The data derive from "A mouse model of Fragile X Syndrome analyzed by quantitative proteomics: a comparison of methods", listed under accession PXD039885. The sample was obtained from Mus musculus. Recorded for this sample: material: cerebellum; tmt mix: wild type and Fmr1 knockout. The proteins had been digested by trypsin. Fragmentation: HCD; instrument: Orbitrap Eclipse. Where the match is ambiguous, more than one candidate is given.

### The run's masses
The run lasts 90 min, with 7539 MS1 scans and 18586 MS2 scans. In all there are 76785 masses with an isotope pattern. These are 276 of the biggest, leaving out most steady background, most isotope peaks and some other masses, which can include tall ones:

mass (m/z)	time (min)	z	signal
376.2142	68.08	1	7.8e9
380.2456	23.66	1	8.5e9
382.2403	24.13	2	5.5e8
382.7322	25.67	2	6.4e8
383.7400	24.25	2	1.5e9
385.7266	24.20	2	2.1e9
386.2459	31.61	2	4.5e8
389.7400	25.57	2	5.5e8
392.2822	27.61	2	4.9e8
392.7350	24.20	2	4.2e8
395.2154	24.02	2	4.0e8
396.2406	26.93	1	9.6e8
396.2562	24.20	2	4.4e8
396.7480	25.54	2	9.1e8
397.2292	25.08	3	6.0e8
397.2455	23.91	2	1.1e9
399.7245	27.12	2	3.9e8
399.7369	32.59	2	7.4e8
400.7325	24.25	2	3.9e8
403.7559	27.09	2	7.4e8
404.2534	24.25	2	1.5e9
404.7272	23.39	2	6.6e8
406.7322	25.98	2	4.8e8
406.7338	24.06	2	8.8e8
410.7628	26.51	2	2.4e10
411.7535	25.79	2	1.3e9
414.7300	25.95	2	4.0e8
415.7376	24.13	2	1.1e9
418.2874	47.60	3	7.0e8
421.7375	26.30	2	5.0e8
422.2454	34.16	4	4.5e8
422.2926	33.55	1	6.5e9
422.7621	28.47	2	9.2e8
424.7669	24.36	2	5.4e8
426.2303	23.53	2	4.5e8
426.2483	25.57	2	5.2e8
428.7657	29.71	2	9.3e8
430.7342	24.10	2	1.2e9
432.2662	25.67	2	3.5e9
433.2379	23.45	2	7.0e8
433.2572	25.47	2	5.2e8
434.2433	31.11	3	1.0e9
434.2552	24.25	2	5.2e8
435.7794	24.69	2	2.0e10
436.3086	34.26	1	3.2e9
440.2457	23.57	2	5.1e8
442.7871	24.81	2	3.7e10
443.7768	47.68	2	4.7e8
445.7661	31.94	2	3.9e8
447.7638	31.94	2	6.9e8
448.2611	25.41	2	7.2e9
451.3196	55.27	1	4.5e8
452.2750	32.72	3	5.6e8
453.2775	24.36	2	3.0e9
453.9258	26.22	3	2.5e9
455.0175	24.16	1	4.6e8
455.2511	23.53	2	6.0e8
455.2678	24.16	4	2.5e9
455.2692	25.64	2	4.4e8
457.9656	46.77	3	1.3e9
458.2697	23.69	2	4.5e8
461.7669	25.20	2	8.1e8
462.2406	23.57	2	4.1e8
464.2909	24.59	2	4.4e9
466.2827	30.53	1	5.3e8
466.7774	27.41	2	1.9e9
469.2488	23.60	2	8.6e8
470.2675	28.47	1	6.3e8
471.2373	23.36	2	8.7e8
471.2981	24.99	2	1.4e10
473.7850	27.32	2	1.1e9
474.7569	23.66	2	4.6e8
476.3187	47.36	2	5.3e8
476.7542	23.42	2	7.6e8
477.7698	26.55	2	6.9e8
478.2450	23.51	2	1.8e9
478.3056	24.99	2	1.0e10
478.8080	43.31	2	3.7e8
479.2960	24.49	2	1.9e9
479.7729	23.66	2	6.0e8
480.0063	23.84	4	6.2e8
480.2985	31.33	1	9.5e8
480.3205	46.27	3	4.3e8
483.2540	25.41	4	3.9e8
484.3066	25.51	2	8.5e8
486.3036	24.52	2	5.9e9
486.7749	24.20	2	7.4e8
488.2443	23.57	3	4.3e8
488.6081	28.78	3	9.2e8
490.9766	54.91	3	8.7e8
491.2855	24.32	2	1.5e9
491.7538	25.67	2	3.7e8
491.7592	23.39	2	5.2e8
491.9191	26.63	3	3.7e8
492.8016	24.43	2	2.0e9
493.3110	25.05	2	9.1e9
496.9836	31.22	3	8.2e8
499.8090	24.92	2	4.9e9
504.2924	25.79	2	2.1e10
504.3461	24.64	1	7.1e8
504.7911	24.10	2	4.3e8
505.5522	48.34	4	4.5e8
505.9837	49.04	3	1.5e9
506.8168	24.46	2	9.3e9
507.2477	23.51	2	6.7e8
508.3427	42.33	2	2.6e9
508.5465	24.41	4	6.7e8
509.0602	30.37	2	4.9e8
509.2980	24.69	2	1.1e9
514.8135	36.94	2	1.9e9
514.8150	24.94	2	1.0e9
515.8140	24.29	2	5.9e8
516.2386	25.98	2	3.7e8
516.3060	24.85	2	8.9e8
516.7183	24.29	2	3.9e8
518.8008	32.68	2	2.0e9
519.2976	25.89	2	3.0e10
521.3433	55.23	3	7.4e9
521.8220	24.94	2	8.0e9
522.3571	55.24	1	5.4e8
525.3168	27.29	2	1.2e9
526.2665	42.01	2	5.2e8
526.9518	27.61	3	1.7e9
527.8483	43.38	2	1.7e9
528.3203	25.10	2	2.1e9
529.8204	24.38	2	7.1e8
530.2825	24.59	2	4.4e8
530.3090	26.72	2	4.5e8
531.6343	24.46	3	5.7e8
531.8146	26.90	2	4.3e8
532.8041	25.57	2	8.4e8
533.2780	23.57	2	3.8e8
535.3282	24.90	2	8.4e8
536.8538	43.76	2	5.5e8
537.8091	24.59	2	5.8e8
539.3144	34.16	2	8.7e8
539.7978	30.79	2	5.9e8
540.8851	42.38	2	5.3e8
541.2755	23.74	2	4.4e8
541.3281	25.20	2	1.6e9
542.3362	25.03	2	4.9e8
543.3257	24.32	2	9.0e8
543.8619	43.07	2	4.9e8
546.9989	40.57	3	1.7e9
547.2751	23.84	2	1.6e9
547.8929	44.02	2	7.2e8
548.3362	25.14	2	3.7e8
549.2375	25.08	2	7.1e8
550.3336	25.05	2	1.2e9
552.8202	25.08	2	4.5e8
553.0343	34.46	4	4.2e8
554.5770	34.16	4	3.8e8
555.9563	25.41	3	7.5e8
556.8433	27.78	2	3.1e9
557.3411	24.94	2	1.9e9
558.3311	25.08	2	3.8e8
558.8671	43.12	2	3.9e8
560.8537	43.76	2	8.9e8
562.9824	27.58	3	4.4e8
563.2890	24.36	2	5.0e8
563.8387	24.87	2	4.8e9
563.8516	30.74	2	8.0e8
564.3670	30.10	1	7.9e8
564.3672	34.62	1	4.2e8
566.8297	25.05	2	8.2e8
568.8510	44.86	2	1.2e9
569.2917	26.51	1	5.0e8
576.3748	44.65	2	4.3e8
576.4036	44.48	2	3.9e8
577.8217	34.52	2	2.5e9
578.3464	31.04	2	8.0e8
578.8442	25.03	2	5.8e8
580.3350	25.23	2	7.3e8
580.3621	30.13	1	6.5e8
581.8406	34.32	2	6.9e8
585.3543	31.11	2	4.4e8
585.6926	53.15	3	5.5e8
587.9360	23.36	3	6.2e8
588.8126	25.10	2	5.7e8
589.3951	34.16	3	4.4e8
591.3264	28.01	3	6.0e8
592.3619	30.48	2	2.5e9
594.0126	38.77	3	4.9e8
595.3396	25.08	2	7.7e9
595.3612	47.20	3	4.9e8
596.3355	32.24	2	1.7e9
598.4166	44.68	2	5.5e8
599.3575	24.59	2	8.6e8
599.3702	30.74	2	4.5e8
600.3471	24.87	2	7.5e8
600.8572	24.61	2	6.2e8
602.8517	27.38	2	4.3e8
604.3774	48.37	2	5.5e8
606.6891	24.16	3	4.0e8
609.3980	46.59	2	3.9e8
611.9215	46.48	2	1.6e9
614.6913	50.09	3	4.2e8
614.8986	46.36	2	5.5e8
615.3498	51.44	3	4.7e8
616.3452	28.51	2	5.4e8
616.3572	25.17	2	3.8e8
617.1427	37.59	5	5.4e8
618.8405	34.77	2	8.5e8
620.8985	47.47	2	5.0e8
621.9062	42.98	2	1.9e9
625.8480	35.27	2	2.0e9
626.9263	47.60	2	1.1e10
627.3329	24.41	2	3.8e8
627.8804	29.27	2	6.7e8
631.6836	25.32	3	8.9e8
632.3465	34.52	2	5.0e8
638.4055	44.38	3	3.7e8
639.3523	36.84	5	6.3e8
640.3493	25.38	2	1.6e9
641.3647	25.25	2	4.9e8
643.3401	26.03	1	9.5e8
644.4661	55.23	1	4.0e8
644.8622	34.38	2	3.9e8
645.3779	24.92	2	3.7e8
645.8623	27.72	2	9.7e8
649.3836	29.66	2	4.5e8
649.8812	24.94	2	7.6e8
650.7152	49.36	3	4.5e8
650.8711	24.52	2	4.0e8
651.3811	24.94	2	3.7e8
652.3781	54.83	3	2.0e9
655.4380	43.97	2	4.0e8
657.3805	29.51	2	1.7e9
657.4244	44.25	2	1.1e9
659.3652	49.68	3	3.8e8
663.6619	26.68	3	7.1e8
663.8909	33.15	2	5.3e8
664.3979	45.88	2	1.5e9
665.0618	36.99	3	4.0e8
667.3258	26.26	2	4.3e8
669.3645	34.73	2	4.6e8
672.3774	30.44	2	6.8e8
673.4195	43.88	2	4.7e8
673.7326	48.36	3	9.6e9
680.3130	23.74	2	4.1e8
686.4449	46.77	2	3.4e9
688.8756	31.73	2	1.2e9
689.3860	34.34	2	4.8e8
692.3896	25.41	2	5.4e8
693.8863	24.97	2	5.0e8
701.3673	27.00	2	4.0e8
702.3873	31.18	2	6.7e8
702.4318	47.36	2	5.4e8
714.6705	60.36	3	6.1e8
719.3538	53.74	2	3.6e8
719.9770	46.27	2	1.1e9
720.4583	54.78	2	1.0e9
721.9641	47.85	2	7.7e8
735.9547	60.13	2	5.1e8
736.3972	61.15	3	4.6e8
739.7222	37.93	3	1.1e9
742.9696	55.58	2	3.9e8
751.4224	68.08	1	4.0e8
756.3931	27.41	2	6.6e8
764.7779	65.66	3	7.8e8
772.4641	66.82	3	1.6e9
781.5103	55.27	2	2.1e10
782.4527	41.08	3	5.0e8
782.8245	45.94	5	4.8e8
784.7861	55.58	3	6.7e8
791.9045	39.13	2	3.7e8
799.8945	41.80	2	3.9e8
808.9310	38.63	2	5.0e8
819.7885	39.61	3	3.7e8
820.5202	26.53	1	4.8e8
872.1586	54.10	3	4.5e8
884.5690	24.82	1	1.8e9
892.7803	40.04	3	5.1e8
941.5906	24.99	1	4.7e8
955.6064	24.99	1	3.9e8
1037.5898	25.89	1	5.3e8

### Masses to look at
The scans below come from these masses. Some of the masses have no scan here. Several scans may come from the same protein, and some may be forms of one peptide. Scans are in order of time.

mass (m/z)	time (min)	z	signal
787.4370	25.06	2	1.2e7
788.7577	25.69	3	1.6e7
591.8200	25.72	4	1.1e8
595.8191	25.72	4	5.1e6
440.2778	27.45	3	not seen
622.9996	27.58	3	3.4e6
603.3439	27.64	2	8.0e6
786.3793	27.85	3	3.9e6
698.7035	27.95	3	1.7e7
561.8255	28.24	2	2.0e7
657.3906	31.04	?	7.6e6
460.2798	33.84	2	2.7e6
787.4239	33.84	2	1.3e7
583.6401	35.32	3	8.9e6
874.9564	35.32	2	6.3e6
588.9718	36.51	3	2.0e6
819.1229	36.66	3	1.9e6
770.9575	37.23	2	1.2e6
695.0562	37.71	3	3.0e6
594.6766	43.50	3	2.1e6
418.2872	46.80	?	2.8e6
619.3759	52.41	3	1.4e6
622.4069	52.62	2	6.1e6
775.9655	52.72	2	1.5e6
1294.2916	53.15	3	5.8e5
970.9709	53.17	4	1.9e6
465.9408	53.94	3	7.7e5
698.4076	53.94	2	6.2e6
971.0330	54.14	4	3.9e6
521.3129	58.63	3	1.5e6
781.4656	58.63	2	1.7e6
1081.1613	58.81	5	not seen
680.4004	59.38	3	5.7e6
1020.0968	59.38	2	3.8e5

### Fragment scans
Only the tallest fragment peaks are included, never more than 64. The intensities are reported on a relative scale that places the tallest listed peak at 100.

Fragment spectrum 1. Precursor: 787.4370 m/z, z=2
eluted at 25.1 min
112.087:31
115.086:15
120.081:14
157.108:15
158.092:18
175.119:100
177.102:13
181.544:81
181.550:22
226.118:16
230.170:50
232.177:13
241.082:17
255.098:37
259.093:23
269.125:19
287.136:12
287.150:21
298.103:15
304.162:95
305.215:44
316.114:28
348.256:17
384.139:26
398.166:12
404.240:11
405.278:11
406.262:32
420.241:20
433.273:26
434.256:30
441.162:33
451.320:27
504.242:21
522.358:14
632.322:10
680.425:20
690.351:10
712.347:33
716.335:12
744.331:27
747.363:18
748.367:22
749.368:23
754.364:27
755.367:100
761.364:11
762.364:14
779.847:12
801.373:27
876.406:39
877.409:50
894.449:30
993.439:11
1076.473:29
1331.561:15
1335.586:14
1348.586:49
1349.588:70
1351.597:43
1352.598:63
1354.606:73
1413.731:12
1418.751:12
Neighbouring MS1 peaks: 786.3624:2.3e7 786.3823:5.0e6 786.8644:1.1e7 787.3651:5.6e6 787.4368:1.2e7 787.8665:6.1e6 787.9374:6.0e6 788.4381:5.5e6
Call: [TMTpro]-QSSTADTQK[TMTpro]
Match confidence: fairly high
Assigned peaks:
cleaved tag 305.22
a(1)+ 405.28
b(1)+ 433.27
y(1)+ 451.32
y(3)+ 680.43
b(6)-NH3+ 877.41
b(6)+ 894.45

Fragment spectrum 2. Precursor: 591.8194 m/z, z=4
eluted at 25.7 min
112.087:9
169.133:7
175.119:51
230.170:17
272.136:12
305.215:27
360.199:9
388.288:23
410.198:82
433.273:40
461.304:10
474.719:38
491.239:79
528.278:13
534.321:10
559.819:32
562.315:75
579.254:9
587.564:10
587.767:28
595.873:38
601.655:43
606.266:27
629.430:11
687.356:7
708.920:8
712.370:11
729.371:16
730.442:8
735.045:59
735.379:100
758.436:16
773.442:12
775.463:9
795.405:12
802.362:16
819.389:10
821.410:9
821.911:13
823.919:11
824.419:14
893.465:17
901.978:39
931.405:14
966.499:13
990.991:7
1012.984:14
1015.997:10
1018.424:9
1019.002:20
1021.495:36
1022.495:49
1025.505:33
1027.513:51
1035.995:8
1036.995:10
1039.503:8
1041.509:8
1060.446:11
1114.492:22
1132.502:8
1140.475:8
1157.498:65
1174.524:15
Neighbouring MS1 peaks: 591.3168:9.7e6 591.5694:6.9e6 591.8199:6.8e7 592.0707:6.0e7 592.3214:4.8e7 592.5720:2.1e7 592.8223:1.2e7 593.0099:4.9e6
Call: [TMTpro]-QEPVK[TMTpro]PEEGRDMANR
Match confidence: high
Assigned peaks:
immonium R-NH3 112.09
y(1)+ 175.12
y(2)-NH3+ 272.14
cleaved tag 305.22
y(3)+ 360.20
y(7)++ 410.20
b(1)+ 433.27
y(8)++ 474.72
y(4)+ 491.24
a(2)+ 534.32
b(2)+ 562.32
y(10)-NH3++ 579.25
precursor-NH3++++ 587.56
y(10)++ 587.77
b(5)++ 595.87
y(13)+++ 601.66
y(5)+ 606.27
internal PVK[TMTpro] 629.43
b(7)++ 708.92
a(4)+ 730.44
b(4)+ 758.44
b(8)++ 773.44
y(11)-NH3++ 795.41
y(7)-NH3+ 802.36
y(7)+ 819.39
y(13)-NH3++ 893.47
y(13)++ 901.98
y(8)-NH3+ 931.41
y(14)++ 966.50
y(9)-NH3+ 1060.45
y(10)-NH3+ 1157.50
y(10)+ 1174.52

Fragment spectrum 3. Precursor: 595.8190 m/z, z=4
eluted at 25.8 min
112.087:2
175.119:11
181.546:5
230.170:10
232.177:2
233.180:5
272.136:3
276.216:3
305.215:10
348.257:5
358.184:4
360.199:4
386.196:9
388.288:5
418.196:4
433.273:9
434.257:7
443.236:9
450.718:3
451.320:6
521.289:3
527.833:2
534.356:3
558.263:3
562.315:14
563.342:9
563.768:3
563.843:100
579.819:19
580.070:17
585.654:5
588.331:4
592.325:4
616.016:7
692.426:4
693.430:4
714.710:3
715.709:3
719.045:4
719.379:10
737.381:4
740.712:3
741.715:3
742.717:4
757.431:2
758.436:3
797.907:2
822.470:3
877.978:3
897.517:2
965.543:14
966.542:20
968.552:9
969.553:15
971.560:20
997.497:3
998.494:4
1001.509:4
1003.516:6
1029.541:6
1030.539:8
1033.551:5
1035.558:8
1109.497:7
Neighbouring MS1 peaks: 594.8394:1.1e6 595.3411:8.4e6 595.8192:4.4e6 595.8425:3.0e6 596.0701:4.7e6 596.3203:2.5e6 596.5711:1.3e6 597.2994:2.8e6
Compared with scan 2, this peptide measures about 16.00 Da heavier. The peaks in common include scan 2's b(1)+, b(2)+, b(4)+, y(1)+ and y(3)+. Moved by the same mass, divided by the ion's charge: scan 2's y(7)++ to 418.20.
Call: [TMTpro]-QEPVK[TMTpro]PEEGRDM[Oxidation]ANR
Match confidence: fairly high
Assigned peaks:
immonium R-NH3 112.09
y(1)+ 175.12
y(2)-NH3+ 272.14
cleaved tag 305.22
y(3)+ 360.20
y(7)-CH4SO++ 386.20
y(7)++ 418.20
b(1)+ 433.27
y(4)-CH4SO+ 443.24
y(5)-CH4SO+ 558.26
b(2)+ 562.32
precursor-CH4SO++++ 579.82
precursor-CH4SO++++ M+1 580.07
b(4)+ 758.44

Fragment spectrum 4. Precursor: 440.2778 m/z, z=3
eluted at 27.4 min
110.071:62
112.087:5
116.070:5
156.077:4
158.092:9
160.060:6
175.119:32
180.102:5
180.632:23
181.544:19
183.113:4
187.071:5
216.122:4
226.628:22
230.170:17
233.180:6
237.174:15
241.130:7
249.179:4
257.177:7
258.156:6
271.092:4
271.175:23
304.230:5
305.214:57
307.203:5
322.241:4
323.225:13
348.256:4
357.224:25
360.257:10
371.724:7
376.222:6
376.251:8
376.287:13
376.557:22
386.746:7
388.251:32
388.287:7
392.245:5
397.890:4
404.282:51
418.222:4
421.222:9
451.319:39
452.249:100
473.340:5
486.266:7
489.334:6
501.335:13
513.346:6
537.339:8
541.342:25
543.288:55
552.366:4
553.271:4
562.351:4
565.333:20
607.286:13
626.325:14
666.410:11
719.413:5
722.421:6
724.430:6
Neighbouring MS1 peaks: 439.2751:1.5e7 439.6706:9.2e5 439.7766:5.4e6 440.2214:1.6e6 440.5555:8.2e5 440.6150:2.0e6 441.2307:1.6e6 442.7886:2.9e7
Call: no peptide assigned

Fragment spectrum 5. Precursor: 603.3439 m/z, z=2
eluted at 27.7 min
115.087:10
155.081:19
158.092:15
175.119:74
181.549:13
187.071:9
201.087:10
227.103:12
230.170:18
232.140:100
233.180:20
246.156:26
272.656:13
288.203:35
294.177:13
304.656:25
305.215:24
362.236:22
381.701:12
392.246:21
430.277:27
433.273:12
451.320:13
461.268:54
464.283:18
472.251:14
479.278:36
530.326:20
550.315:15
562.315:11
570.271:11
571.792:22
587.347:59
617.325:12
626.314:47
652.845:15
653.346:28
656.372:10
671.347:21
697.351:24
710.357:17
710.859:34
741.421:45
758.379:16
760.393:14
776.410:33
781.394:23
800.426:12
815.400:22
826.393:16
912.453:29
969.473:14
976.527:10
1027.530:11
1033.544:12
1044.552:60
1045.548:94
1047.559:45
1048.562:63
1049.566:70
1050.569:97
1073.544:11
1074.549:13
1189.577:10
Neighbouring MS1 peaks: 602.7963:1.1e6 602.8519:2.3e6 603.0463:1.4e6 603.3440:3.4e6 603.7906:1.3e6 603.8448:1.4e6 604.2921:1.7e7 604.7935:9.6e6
Call: [TMTpro]-TGSPELAAR
Match confidence: fairly high
Assigned peaks:
y(1)-NH3+ 158.09
y(1)+ 175.12
y(2)+ 246.16
cleaved tag 305.22
y(4)+ 430.28
b(3)+ 550.32
y(6)+ 656.37
b(5)+ 776.41
y(8)+ 800.43
Another precursor seems to contribute: [TMTpro]-GPAGPGPGPGSGAAPEAR, 3+, precursor 602.99. Ions: y(4)+ 472.25, b(3)+ 530.33, b(4)+ 587.35, y(7)+ 671.35, b(6)+ 741.42, y(8)+ 758.38, y(9)+ 815.40, y(10)+ 912.45, y(11)+ 969.47, b(10)+ 1049.57

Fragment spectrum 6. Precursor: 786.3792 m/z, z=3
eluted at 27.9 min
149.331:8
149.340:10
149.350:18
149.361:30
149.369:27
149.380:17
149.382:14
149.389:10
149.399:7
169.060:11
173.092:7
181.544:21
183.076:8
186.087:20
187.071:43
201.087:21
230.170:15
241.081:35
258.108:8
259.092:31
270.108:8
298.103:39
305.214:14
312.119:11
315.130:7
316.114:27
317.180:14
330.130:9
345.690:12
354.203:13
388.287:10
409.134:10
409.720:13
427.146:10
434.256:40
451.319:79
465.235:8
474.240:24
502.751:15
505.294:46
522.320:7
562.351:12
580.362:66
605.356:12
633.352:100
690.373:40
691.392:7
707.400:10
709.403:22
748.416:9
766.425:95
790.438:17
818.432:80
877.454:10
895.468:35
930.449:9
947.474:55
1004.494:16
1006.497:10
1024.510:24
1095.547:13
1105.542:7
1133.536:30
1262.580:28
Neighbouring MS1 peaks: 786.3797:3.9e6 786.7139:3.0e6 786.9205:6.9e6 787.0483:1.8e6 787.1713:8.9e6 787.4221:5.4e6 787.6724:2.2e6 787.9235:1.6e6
Call: [TMTpro]-EAQGQEGEEAEEGEEK[TMTpro]
Match confidence: high
Assigned peaks:
internal EG-H2O 169.06
internal EA-CO 173.09
internal EA-H2O 183.08
internal QG 186.09
internal EG 187.07
internal EA 201.09
internal EE-H2O 241.08
internal QE 258.11
internal EE 259.09
internal EGE-H2O 298.10
cleaved tag 305.21
internal EEA-H2O 312.12
internal GQE 315.13
internal EGE 316.11
internal EEA 330.13
b(1)+ 434.26
y(1)+ 451.32
b(2)+ 505.29
y(2)-H2O+ 562.35
y(2)+ 580.36
a(3)+ 605.36
b(3)+ 633.35
b(4)+ 690.37
y(3)-H2O+ 691.39
y(3)+ 709.40
y(4)-H2O+ 748.42
y(4)+ 766.43
a(5)+ 790.44
b(5)+ 818.43
y(5)-H2O+ 877.45
y(5)+ 895.47
b(6)-NH3+ 930.45
b(6)+ 947.47
b(7)+ 1004.49
y(6)-H2O+ 1006.50
y(6)+ 1024.51
y(7)+ 1095.55
a(8)+ 1105.54
b(8)+ 1133.54
b(9)+ 1262.58

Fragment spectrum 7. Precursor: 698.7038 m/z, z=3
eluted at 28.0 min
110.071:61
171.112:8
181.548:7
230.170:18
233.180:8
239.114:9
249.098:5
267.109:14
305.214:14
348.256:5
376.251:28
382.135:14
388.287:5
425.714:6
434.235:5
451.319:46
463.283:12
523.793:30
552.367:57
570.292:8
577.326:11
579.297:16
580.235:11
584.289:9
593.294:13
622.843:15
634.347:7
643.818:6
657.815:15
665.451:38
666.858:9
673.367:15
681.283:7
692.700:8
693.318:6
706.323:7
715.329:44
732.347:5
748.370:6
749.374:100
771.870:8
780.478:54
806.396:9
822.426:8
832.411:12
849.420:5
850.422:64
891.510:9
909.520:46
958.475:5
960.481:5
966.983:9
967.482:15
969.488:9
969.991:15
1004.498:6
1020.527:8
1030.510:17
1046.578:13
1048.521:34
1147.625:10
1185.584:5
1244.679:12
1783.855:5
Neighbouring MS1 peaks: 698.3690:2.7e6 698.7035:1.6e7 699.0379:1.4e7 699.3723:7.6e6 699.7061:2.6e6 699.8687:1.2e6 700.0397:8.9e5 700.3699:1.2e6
Call: [TMTpro]-ASNGDTPTHEDLTK[TMTpro]
Match confidence: high
Assigned peaks:
immonium H 110.07
internal TH 239.11
internal HE-H2O 249.10
internal HE 267.11
cleaved tag 305.21
a(1)+ 348.26
b(1)+ 376.25
internal HED 382.14
y(1)+ 451.32
b(2)+ 463.28
y(6)++ 523.79
y(2)+ 552.37
b(3)+ 577.33
internal PTHED 580.24
b(9)-H2O++ 584.29
b(9)++ 593.29
y(8)++ 622.84
b(4)+ 634.35
b(10)++ 657.82
y(3)+ 665.45
y(9)++ 673.37
precursor-H2O+++ 692.70
internal PTHEDL 693.32
b(11)-H2O++ 706.32
b(11)++ 715.33
b(5)-NH3+ 732.35
b(5)+ 749.37
b(12)++ 771.87
y(4)+ 780.48
a(6)+ 822.43
b(6)-H2O+ 832.41
b(6)+ 850.42
y(5)-H2O+ 891.51
y(5)+ 909.52
a(8)+ 1020.53
b(8)-H2O+ 1030.51
y(6)+ 1046.58
b(8)+ 1048.52
y(7)+ 1147.63
b(9)+ 1185.58
y(8)+ 1244.68

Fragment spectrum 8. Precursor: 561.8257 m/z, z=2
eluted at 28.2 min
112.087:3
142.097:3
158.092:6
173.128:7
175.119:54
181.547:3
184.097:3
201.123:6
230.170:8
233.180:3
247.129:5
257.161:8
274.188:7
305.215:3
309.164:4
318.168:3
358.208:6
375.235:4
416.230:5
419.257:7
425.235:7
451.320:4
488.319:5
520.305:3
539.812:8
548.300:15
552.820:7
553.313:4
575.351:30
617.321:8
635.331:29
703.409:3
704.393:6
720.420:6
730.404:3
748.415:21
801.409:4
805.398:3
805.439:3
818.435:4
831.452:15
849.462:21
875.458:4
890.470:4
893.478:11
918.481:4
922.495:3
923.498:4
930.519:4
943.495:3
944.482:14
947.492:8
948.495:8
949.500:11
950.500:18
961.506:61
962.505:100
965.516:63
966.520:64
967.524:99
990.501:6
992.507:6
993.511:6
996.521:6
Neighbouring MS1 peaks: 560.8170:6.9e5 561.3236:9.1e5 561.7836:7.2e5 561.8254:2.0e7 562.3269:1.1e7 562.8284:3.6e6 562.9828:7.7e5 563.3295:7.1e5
Call: [TMTpro]-NESLTVR
Match confidence: high
Assigned peaks:
immonium R-NH3 112.09
y(1)-NH3+ 158.09
y(1)+ 175.12
y(2)-NH3+ 257.16
y(2)+ 274.19
cleaved tag 305.22
y(3)-NH3+ 358.21
y(3)+ 375.24
b(1)+ 419.26
y(4)+ 488.32
a(2)+ 520.31
b(2)+ 548.30
precursor-H2O++ 552.82
precursor-NH3++ 553.31
y(5)+ 575.35
b(3)-H2O+ 617.32
b(3)+ 635.33
y(6)+ 704.39
a(4)+ 720.42
b(4)-H2O+ 730.40
b(4)+ 748.42
b(5)-H2O+ 831.45
b(5)+ 849.46
b(6)-H2O+ 930.52

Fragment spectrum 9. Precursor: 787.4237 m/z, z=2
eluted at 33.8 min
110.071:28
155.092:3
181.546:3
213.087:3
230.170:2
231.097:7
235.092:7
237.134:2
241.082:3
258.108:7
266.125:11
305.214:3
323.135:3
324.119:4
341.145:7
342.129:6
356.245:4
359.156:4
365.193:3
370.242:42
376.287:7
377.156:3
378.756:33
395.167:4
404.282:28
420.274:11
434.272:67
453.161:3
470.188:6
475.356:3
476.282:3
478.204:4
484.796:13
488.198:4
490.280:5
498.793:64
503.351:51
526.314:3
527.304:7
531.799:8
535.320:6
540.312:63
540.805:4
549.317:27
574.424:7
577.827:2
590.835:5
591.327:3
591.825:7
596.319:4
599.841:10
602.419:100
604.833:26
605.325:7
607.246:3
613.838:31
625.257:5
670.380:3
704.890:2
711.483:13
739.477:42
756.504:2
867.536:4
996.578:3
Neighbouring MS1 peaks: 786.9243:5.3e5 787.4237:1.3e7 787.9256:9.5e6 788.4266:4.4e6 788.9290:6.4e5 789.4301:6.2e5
Call: [TMTpro]-VVVHQETEISE
Match confidence: high
Assigned peaks:
immonium H 110.07
internal ET-H2O 213.09
internal ET 231.10
y(2)+ 235.09
internal VH 237.13
internal QE 258.11
internal HQ 266.13
cleaved tag 305.21
internal QET-H2O 341.15
internal QET 359.16
internal VHQ 365.19
a(1)+ 376.29
internal HQE-H2O 377.16
internal HQE 395.17
b(1)+ 404.28
b(5)++ 434.27
a(2)+ 475.36
y(8)-NH3++ 478.20
internal QETE 488.20
b(6)-NH3++ 490.28
b(6)++ 498.79
b(2)+ 503.35
b(7)-H2O++ 540.31
b(7)-NH3++ 540.81
b(7)++ 549.32
a(3)+ 574.42
b(3)+ 602.42
b(8)-H2O++ 604.83
b(8)-NH3++ 605.33
b(8)++ 613.84
b(9)++ 670.38
b(10)-H2O++ 704.89
a(4)+ 711.48
b(4)+ 739.48
b(5)+ 867.54
b(6)+ 996.58

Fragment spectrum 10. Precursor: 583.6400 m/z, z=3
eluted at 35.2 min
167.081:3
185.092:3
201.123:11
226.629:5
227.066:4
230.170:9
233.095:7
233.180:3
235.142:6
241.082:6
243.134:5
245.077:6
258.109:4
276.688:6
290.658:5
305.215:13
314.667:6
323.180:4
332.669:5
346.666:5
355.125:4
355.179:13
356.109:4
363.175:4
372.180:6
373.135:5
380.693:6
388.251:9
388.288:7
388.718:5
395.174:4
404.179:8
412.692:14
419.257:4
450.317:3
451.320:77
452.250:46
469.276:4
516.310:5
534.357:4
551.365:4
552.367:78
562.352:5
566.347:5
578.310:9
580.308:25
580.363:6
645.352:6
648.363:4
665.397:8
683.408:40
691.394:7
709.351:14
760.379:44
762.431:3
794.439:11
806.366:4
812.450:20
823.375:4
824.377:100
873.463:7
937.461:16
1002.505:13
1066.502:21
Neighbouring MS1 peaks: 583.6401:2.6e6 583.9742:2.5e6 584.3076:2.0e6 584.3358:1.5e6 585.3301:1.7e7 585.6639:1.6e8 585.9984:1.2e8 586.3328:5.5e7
Call: [TMTpro]-M[Oxidation]QEDIEMTK[TMTpro]
Match confidence: high
Assigned peaks:
internal ED-H2O 227.07
internal MT 233.10
internal IE 243.13
internal ED 245.08
internal QE 258.11
y(2)++ 276.69
cleaved tag 305.22
internal QED-H2O 355.13
internal QED 373.14
y(1)+ 451.32
b(1)+ 452.25
b(2)-CH4SO+ 516.31
y(2)-H2O+ 534.36
y(2)+ 552.37
b(2)+ 580.31
b(3)-CH4SO+ 645.35
y(3)-H2O+ 665.40
y(3)+ 683.41
b(3)+ 709.35
b(4)-CH4SO+ 760.38
y(4)-H2O+ 794.44
b(4)-H2O+ 806.37
y(4)+ 812.45
b(4)+ 824.38
b(5)-CH4SO+ 873.46
b(5)+ 937.46
b(6)-CH4SO+ 1002.51
b(6)+ 1066.50

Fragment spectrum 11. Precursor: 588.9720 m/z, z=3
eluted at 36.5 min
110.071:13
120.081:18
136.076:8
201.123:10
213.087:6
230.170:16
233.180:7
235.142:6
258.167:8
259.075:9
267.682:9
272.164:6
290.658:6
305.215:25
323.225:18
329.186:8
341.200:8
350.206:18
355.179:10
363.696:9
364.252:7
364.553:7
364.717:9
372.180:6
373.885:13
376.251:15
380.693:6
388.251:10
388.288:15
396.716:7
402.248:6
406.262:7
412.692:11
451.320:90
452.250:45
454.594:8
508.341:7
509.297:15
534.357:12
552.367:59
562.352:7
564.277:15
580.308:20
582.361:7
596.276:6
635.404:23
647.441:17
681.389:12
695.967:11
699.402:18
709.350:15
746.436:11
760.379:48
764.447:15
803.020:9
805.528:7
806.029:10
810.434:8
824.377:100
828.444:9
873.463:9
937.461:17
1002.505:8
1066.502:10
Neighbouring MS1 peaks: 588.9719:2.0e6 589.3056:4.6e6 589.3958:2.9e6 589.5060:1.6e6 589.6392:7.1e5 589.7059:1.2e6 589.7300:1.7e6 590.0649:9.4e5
Compared with scan 10, this peptide measures about 16.00 Da heavier. Shared peaks include scan 10's b(1)+, b(2)+, b(3)+, b(4)+, b(5)+, b(6)+, y(1)+ and y(2)+. Moved by the same mass: scan 10's y(3)+ to 699.40, y(4)+ to 828.44.
Call: [TMTpro]-M[Oxidation]QEDIEM[Oxidation]TK[TMTpro]
Match confidence: high
Assigned peaks:
y(2)-H2O++ 267.68
cleaved tag 305.22
y(3)-H2O++ 341.20
y(3)++ 350.21
y(1)+ 451.32
b(1)+ 452.25
y(2)-H2O+ 534.36
y(2)+ 552.37
b(2)+ 580.31
y(3)-CH4SO+ 635.40
y(3)-H2O+ 681.39
y(3)+ 699.40
b(3)+ 709.35
b(4)-CH4SO+ 760.38
y(4)-CH4SO+ 764.45
y(4)-H2O+ 810.43
b(4)+ 824.38
y(4)+ 828.44
b(5)-CH4SO+ 873.46
b(5)+ 937.46
b(6)-CH4SO+ 1002.51
b(6)+ 1066.50

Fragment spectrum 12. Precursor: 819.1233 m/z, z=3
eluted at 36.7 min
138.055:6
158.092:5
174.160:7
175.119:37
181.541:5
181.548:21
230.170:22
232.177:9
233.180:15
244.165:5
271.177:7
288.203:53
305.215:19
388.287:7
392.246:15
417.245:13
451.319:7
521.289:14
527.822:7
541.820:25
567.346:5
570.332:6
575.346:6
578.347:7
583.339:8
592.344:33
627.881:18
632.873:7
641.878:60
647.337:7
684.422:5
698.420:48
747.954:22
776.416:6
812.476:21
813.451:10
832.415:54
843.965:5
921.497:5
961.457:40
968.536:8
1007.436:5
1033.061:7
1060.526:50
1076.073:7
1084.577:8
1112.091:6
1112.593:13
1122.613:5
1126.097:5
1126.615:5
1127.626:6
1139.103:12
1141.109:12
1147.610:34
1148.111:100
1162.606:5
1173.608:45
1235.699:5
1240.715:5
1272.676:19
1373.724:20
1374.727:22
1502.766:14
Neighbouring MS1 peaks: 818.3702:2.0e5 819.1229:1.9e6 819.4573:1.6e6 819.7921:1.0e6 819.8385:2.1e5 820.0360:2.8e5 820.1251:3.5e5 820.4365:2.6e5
Call: [TMTpro]-SEK[TMTpro]ETVIVEGQTEEIR
Match confidence: high
Assigned peaks:
y(1)-NH3+ 158.09
y(1)+ 175.12
y(2)-NH3+ 271.18
y(2)+ 288.20
cleaved tag 305.22
b(1)+ 392.25
y(3)+ 417.25
b(2)+ 521.29
b(4)++ 541.82
b(5)-H2O++ 583.34
b(5)++ 592.34
b(6)-H2O++ 632.87
b(6)++ 641.88
y(5)+ 647.34
b(7)++ 698.42
b(8)++ 747.95
b(9)++ 812.48
precursor-NH3+++ 813.45
y(7)+ 832.42
y(8)+ 961.46
y(9)+ 1060.53
b(14)-NH3++ 1076.07
b(14)++ 1084.58
y(10)+ 1173.61
y(11)+ 1272.68
y(12)+ 1373.72
y(12)+ M+1 1374.73
y(13)+ 1502.77

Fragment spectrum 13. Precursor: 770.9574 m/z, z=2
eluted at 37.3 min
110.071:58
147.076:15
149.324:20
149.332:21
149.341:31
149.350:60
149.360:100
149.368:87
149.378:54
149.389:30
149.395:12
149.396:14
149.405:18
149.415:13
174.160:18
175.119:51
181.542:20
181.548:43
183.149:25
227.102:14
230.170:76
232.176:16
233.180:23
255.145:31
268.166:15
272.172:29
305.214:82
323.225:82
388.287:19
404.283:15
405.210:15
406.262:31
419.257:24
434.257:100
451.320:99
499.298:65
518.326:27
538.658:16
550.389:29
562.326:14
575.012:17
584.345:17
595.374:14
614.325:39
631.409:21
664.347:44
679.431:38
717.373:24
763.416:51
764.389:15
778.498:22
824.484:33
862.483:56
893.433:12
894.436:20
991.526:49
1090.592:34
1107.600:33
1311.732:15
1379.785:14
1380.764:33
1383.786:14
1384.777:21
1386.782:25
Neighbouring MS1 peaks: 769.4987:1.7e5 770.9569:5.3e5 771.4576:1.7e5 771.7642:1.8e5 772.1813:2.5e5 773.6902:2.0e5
Call: [TMTpro]-ETEVVEVK[TMTpro]
Match confidence: high
Assigned peaks:
cleaved tag 305.21
a(1)+ 406.26
b(1)+ 434.26
y(1)+ 451.32
y(2)+ 550.39
b(3)+ 664.35
y(3)+ 679.43
b(4)+ 763.42
y(4)+ 778.50
b(5)+ 862.48
b(6)+ 991.53
b(7)+ 1090.59

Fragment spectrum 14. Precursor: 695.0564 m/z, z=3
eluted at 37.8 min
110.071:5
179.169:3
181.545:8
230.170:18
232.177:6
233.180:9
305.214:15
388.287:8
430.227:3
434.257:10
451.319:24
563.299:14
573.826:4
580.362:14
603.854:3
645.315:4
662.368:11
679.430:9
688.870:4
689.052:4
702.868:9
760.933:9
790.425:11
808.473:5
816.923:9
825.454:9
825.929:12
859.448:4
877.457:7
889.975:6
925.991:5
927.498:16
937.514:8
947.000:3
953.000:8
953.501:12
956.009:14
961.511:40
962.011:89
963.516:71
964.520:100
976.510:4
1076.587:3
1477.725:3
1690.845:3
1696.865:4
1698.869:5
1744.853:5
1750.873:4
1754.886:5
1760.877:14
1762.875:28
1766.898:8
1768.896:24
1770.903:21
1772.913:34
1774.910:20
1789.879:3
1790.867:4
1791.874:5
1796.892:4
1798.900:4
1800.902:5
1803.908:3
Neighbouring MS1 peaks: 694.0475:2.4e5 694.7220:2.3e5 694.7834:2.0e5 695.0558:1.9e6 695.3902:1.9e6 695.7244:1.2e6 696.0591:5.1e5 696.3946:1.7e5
Call: [TMTpro]-EEVQSLREEVEK[TMTpro]
Match confidence: high
Assigned peaks:
cleaved tag 305.21
b(1)+ 434.26
y(1)+ 451.32
b(2)+ 563.30
b(7)++ 573.83
y(2)+ 580.36
y(7)++ 603.85
b(3)+ 662.37
y(3)+ 679.43
precursor-H2O+++ 689.05
b(9)++ 702.87
y(10)++ 760.93
b(4)+ 790.43
y(4)+ 808.47
b(11)++ 816.92
y(11)++ 825.45
b(5)-H2O+ 859.45
b(5)+ 877.46
y(5)+ 937.51
y(6)-NH3+ 1076.59

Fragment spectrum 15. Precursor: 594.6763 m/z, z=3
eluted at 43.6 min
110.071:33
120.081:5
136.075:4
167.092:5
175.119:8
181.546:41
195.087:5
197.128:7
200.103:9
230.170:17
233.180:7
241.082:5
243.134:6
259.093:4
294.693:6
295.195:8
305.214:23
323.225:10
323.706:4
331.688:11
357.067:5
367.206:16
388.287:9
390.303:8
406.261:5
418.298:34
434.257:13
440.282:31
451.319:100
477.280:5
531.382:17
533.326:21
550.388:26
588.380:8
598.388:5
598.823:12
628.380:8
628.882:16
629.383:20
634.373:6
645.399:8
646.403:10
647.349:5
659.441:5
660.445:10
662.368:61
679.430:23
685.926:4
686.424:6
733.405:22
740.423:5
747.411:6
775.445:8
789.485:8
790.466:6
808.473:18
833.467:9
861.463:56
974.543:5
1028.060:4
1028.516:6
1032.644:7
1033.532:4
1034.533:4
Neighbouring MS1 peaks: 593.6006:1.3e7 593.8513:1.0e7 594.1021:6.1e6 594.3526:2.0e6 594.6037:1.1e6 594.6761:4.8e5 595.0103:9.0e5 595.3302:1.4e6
Call: [TMTpro]-EVEAQLEEVK[TMTpro]
Match confidence: high
Assigned peaks:
internal AQ 200.10
internal EE-H2O 241.08
internal LE 243.13
internal EE 259.09
cleaved tag 305.21
a(1)+ 406.26
b(1)+ 434.26
y(1)+ 451.32
b(2)+ 533.33
y(2)+ 550.39
a(3)+ 634.37
b(3)+ 662.37
y(3)+ 679.43
b(4)+ 733.41
y(4)-H2O+ 790.47
y(4)+ 808.47
a(5)+ 833.47
b(5)+ 861.46
b(6)+ 974.54

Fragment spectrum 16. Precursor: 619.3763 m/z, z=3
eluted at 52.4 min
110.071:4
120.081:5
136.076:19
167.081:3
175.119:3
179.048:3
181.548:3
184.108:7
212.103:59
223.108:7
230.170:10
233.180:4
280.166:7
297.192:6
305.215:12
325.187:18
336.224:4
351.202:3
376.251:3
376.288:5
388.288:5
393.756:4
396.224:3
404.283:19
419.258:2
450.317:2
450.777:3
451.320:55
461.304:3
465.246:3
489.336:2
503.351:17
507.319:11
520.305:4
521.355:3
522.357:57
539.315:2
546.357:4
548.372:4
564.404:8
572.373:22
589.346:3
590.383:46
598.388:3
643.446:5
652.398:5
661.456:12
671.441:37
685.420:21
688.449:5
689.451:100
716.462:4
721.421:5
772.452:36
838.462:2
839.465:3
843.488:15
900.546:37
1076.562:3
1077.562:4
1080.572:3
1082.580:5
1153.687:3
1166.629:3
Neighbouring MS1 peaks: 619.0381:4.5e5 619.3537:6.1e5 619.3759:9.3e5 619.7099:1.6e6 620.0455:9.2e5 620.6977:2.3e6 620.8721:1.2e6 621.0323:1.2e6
Call: [TMTpro]-VVSVPNLASYAK[TMTpro]
Match confidence: high
Assigned peaks:
immonium Y 136.08
internal PN-CO 184.11
internal PN 212.10
cleaved tag 305.22
internal PNL 325.19
a(1)+ 376.29
internal PNLA 396.22
b(1)+ 404.28
y(1)+ 451.32
b(2)+ 503.35
y(2)+ 522.36
b(3)-H2O+ 572.37
b(3)+ 590.38
a(4)+ 661.46
b(4)-H2O+ 671.44
y(3)+ 685.42
b(4)+ 689.45
y(4)+ 772.45
y(5)+ 843.49
b(6)+ 900.55
b(9)-H2O+ 1153.69

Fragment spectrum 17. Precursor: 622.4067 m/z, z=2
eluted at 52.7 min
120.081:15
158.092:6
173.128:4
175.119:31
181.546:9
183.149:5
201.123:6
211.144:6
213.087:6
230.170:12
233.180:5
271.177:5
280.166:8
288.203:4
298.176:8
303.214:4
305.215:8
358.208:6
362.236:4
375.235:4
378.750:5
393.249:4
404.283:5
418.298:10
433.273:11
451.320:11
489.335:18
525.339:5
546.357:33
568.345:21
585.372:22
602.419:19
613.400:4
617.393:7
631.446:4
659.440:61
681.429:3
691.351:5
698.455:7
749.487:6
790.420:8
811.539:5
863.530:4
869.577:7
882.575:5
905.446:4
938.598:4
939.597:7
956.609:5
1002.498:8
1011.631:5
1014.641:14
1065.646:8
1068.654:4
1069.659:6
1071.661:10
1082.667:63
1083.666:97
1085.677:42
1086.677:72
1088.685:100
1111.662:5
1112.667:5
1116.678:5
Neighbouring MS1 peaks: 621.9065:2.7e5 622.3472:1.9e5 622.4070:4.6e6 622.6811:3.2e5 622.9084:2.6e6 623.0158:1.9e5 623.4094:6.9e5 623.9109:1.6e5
Call: [TMTpro]-GALLPLSLR
Match confidence: high
Assigned peaks:
y(1)-NH3+ 158.09
y(1)+ 175.12
y(2)-NH3+ 271.18
internal PLS-H2O 280.17
y(2)+ 288.20
internal PLS 298.18
cleaved tag 305.22
y(3)-NH3+ 358.21
b(1)+ 362.24
y(3)+ 375.24
b(2)+ 433.27
b(3)+ 546.36
y(5)-NH3+ 568.35
y(5)+ 585.37
precursor-H2O++ 613.40
a(4)+ 631.45
b(4)+ 659.44
y(6)-NH3+ 681.43
y(6)+ 698.46
y(7)+ 811.54
b(6)+ 869.58
y(8)+ 882.58
b(7)-H2O+ 938.60
b(7)+ 956.61

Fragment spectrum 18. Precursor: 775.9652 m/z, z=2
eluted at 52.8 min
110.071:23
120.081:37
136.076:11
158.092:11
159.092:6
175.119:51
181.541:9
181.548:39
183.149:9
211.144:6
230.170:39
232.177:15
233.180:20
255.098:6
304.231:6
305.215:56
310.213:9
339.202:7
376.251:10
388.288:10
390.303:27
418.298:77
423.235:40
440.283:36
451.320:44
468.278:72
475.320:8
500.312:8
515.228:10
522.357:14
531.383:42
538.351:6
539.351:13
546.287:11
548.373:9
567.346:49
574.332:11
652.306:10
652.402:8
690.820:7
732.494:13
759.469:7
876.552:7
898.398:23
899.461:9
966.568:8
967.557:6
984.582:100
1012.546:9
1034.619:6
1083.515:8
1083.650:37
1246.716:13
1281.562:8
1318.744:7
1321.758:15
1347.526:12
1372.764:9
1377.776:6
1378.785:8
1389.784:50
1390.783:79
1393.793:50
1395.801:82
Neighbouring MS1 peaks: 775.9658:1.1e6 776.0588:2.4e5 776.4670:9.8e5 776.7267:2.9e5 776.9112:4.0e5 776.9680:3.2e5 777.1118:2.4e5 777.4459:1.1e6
Call: [TMTpro]-YVPLVTGLASAR
Match confidence: high
Assigned peaks:
immonium Y 136.08
y(1)-NH3+ 158.09
y(1)+ 175.12
cleaved tag 305.22
internal VPL 310.21
a(1)+ 440.28
b(1)+ 468.28
a(2)+ 539.35
b(2)+ 567.35
y(6)+ 574.33
b(4)-H2O+ 759.47
b(5)+ 876.55
y(10)-H2O+ 966.57
y(10)-NH3+ 967.56
y(10)+ 984.58
b(7)+ 1034.62
y(11)+ 1083.65

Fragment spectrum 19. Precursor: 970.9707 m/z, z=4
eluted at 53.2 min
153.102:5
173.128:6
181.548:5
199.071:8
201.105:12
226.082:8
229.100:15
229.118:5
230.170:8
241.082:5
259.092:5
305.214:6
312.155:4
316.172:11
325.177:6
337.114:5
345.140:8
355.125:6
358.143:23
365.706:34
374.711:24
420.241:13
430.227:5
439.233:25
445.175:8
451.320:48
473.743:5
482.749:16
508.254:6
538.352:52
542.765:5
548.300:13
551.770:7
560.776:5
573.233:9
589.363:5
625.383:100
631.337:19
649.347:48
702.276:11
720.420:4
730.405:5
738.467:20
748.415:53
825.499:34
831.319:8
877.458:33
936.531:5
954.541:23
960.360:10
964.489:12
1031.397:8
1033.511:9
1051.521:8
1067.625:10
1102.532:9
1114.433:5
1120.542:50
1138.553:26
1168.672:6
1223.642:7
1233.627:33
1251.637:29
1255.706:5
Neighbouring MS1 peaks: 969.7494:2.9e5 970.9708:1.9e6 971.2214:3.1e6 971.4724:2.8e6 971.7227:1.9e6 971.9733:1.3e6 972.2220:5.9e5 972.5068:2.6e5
Call: [TMTpro]-DQTVESSSLPMESQEEEATENSTLESLSSK[TMTpro]
Match confidence: high
Assigned peaks:
internal PM-CO 201.11
internal PM 229.10
internal VE 229.12
internal EE-H2O 241.08
internal EE 259.09
cleaved tag 305.21
internal ESQ 345.14
internal PME 358.14
b(1)+ 420.24
internal PMES 445.18
y(1)+ 451.32
y(2)+ 538.35
b(2)+ 548.30
internal PMESQ 573.23
y(3)+ 625.38
b(3)-H2O+ 631.34
b(3)+ 649.35
internal PMESQE 702.28
a(4)+ 720.42
b(4)-H2O+ 730.41
y(4)+ 738.47
b(4)+ 748.42
y(5)+ 825.50
b(5)+ 877.46
y(6)-H2O+ 936.53
y(6)+ 954.54
b(6)+ 964.49
b(7)-H2O+ 1033.51
b(7)+ 1051.52
y(7)+ 1067.63
b(8)-H2O+ 1120.54
b(8)+ 1138.55
y(8)+ 1168.67
a(9)+ 1223.64
b(9)-H2O+ 1233.63
b(9)+ 1251.64
y(9)+ 1255.71

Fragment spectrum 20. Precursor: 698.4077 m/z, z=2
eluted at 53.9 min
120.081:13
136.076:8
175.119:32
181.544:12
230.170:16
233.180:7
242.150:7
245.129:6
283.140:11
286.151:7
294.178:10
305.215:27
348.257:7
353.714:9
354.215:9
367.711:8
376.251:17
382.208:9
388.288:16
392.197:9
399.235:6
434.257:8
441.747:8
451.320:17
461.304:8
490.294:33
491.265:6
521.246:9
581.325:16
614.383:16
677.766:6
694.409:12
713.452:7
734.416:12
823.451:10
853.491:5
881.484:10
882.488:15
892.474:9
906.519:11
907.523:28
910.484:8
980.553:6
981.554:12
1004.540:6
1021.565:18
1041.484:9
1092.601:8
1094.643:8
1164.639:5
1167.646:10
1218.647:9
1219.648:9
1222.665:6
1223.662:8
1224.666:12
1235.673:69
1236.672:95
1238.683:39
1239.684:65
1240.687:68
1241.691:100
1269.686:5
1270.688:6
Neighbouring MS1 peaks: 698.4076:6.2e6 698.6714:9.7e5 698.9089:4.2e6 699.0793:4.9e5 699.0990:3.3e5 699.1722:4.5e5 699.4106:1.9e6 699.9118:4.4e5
Call: [TMTpro]-ANPFFVLQR
Match confidence: fairly high
Assigned peaks:
immonium F 120.08
y(1)+ 175.12
y(2)-NH3+ 286.15
cleaved tag 305.22
a(1)+ 348.26
b(1)+ 376.25
y(3)-NH3+ 399.24
b(2)+ 490.29
b(4)+ 734.42
a(5)+ 853.49
b(5)+ 881.48
y(7)+ 906.52
b(6)+ 980.55

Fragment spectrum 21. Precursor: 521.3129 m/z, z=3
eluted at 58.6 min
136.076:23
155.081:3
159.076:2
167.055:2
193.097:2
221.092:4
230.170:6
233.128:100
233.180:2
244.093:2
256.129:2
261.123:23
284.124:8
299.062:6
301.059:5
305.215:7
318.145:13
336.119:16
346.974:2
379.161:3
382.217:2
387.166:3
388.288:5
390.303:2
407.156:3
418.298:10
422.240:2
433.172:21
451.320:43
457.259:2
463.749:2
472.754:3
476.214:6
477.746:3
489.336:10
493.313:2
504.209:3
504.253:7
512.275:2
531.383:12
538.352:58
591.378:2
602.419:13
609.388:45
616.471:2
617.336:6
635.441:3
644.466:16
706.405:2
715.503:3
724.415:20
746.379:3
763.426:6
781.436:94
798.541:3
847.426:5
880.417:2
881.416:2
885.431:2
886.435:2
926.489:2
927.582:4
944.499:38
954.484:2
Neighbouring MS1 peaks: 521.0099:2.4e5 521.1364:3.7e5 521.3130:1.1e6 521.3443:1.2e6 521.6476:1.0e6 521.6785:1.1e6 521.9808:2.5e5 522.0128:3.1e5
Call: [TMTpro]-LALLTELSQNR
Match confidence: fairly high
Assigned peaks:
cleaved tag 305.22
y(10)+++ 382.22
a(1)+ 390.30
b(1)+ 418.30
b(2)+ 489.34
y(4)+ 504.25
b(3)+ 602.42
y(5)+ 617.34
b(4)+ 715.50
y(6)+ 746.38
b(5)-H2O+ 798.54
y(7)+ 847.43
b(6)-H2O+ 927.58

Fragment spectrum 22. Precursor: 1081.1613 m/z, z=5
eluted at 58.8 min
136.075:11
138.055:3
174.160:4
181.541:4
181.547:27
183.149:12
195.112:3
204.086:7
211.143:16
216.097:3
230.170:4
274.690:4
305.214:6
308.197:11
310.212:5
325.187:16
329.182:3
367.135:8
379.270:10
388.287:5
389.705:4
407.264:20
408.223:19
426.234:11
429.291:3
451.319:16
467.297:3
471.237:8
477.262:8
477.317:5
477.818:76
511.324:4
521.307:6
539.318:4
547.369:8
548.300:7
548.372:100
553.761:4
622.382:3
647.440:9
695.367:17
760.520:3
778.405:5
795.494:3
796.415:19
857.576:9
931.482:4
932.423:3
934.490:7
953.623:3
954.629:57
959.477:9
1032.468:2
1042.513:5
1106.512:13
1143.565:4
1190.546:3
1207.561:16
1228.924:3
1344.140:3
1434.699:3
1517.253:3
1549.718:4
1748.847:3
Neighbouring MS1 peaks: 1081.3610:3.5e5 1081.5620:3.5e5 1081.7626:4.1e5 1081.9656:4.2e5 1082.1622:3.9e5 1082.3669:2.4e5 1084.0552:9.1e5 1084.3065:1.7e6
Call: no reliable match

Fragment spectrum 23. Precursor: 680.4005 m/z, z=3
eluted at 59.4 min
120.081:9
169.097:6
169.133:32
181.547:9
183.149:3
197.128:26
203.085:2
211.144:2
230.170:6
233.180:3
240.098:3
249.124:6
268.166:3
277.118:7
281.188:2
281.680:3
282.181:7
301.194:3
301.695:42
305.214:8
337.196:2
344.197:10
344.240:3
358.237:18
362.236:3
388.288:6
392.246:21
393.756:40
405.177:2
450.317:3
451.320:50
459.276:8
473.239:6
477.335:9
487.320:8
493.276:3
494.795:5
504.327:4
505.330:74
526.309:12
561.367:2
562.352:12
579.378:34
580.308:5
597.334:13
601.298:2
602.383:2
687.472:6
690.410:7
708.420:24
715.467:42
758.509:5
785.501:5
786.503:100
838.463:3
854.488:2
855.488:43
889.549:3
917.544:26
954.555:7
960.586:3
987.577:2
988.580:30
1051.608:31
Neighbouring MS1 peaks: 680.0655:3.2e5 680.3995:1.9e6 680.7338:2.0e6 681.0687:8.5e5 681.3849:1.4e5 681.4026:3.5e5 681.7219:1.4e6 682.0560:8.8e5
Call: [TMTpro]-SIPLAMAPVFEQK[TMTpro]
Match confidence: high
Assigned peaks:
immonium F 120.08
internal AP 169.10
internal PV-CO 169.13
internal IP-CO 183.15
internal PV 197.13
internal AM 203.09
internal IP 211.14
internal FE-CO 249.12
internal APV 268.17
internal FE 277.12
y(2)-NH3++ 281.68
internal PLA 282.18
cleaved tag 305.21
internal PVF 344.20
b(1)+ 392.25
internal FEQ 405.18
y(1)+ 451.32
internal PVFE 473.24
a(2)+ 477.34
b(2)-H2O+ 487.32
b(2)+ 505.33
y(6)++ 526.31
y(2)-H2O+ 561.37
y(2)-NH3+ 562.35
y(2)+ 579.38
internal PVFEQ 601.30
b(3)+ 602.38
a(4)+ 687.47
y(3)-H2O+ 690.41
y(3)+ 708.42
b(4)+ 715.47
a(5)+ 758.51
b(5)+ 786.50
y(4)-NH3+ 838.46
y(4)+ 855.49
a(6)+ 889.55
b(6)+ 917.54
y(5)+ 954.56
a(7)+ 960.59
b(7)+ 988.58
y(6)+ 1051.61

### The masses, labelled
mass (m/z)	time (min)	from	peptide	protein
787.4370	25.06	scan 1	[TMTpro]-QSSTADTQK[TMTpro]	Numa1
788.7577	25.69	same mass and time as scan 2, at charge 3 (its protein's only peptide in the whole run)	[TMTpro]-QEPVK[TMTpro]PEEGRDMANR	Rhoa (rests on one peptide)
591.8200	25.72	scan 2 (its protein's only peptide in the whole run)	[TMTpro]-QEPVK[TMTpro]PEEGRDMANR	Rhoa (rests on one peptide)
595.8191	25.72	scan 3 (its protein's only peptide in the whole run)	[TMTpro]-QEPVK[TMTpro]PEEGRDM[Oxidation]ANR	Rhoa (rests on one peptide)
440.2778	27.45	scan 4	unknown	-
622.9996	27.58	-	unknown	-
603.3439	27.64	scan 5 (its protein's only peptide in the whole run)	[TMTpro]-TGSPELAAR	Igsf9b (rests on one peptide)
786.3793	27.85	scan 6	[TMTpro]-EAQGQEGEEAEEGEEK[TMTpro]	Nefh
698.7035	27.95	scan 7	[TMTpro]-ASNGDTPTHEDLTK[TMTpro]	Epb41
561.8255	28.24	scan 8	[TMTpro]-NESLTVR	Numa1
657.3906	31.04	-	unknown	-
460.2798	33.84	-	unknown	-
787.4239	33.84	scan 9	[TMTpro]-VVVHQETEISE	Epb41
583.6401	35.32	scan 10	[TMTpro]-M[Oxidation]QEDIEMTK[TMTpro]	Slc1a2
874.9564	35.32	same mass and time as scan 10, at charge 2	[TMTpro]-M[Oxidation]QEDIEMTK[TMTpro]	Slc1a2
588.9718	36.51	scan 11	[TMTpro]-M[Oxidation]QEDIEM[Oxidation]TK[TMTpro]	Slc1a2
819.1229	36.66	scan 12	[TMTpro]-SEK[TMTpro]ETVIVEGQTEEIR	Nefh
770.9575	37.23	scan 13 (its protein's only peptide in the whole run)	[TMTpro]-ETEVVEVK[TMTpro]	Zhx2 (rests on one peptide)
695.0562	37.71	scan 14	[TMTpro]-EEVQSLREEVEK[TMTpro]	Numa1
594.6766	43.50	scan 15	[TMTpro]-EVEAQLEEVK[TMTpro]	Fam184b
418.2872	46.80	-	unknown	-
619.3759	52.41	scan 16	[TMTpro]-VVSVPNLASYAK[TMTpro]	Fam184b
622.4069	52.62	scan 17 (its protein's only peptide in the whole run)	[TMTpro]-GALLPLSLR	Exoc2 (rests on one peptide)
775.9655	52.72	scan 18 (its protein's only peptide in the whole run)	[TMTpro]-YVPLVTGLASAR	Fbxo38 (rests on one peptide)
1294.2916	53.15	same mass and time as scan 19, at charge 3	[TMTpro]-DQTVESSSLPMESQEEEATENSTLESLSSK[TMTpro]	Gpr158
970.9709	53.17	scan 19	[TMTpro]-DQTVESSSLPMESQEEEATENSTLESLSSK[TMTpro]	Gpr158
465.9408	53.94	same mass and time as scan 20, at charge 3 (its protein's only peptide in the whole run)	[TMTpro]-ANPFFVLQR	Tbc1d9b (rests on one peptide)
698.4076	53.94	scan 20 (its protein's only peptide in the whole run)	[TMTpro]-ANPFFVLQR	Tbc1d9b (rests on one peptide)
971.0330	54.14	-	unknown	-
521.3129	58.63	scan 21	[TMTpro]-LALLTELSQNR	Vps8
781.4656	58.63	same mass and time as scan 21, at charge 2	[TMTpro]-LALLTELSQNR	Vps8
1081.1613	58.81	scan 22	unknown	-
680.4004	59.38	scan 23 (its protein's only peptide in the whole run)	[TMTpro]-SIPLAMAPVFEQK[TMTpro]	Copg2 (rests on one peptide)
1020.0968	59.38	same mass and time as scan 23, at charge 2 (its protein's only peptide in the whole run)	[TMTpro]-SIPLAMAPVFEQK[TMTpro]	Copg2 (rests on one peptide)

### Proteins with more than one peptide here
- Scans 1, 8 and 14: 3 peptides of Nuclear mitotic apparatus protein 1 (Numa1, E9Q7G0). These scans cover residues 283-289, 1288-1299 and 2007-2015 of its 2094 residues.
- Scans 6 and 12: 2 peptides of Neurofilament heavy polypeptide (Nefh, P19246). These scans cover residues 448-463 and 475-490 of its 1090 residues.
- Scans 7 and 9: 2 peptides of Protein 4.1 (Epb41, P48193). These scans cover residues 57-70 and 847-857 of its 858 residues.
- Scans 15 and 16: 2 peptides of Protein FAM184B (Fam184b, Q0KK56). These scans cover residues 459-468 and 856-867 of its 942 residues.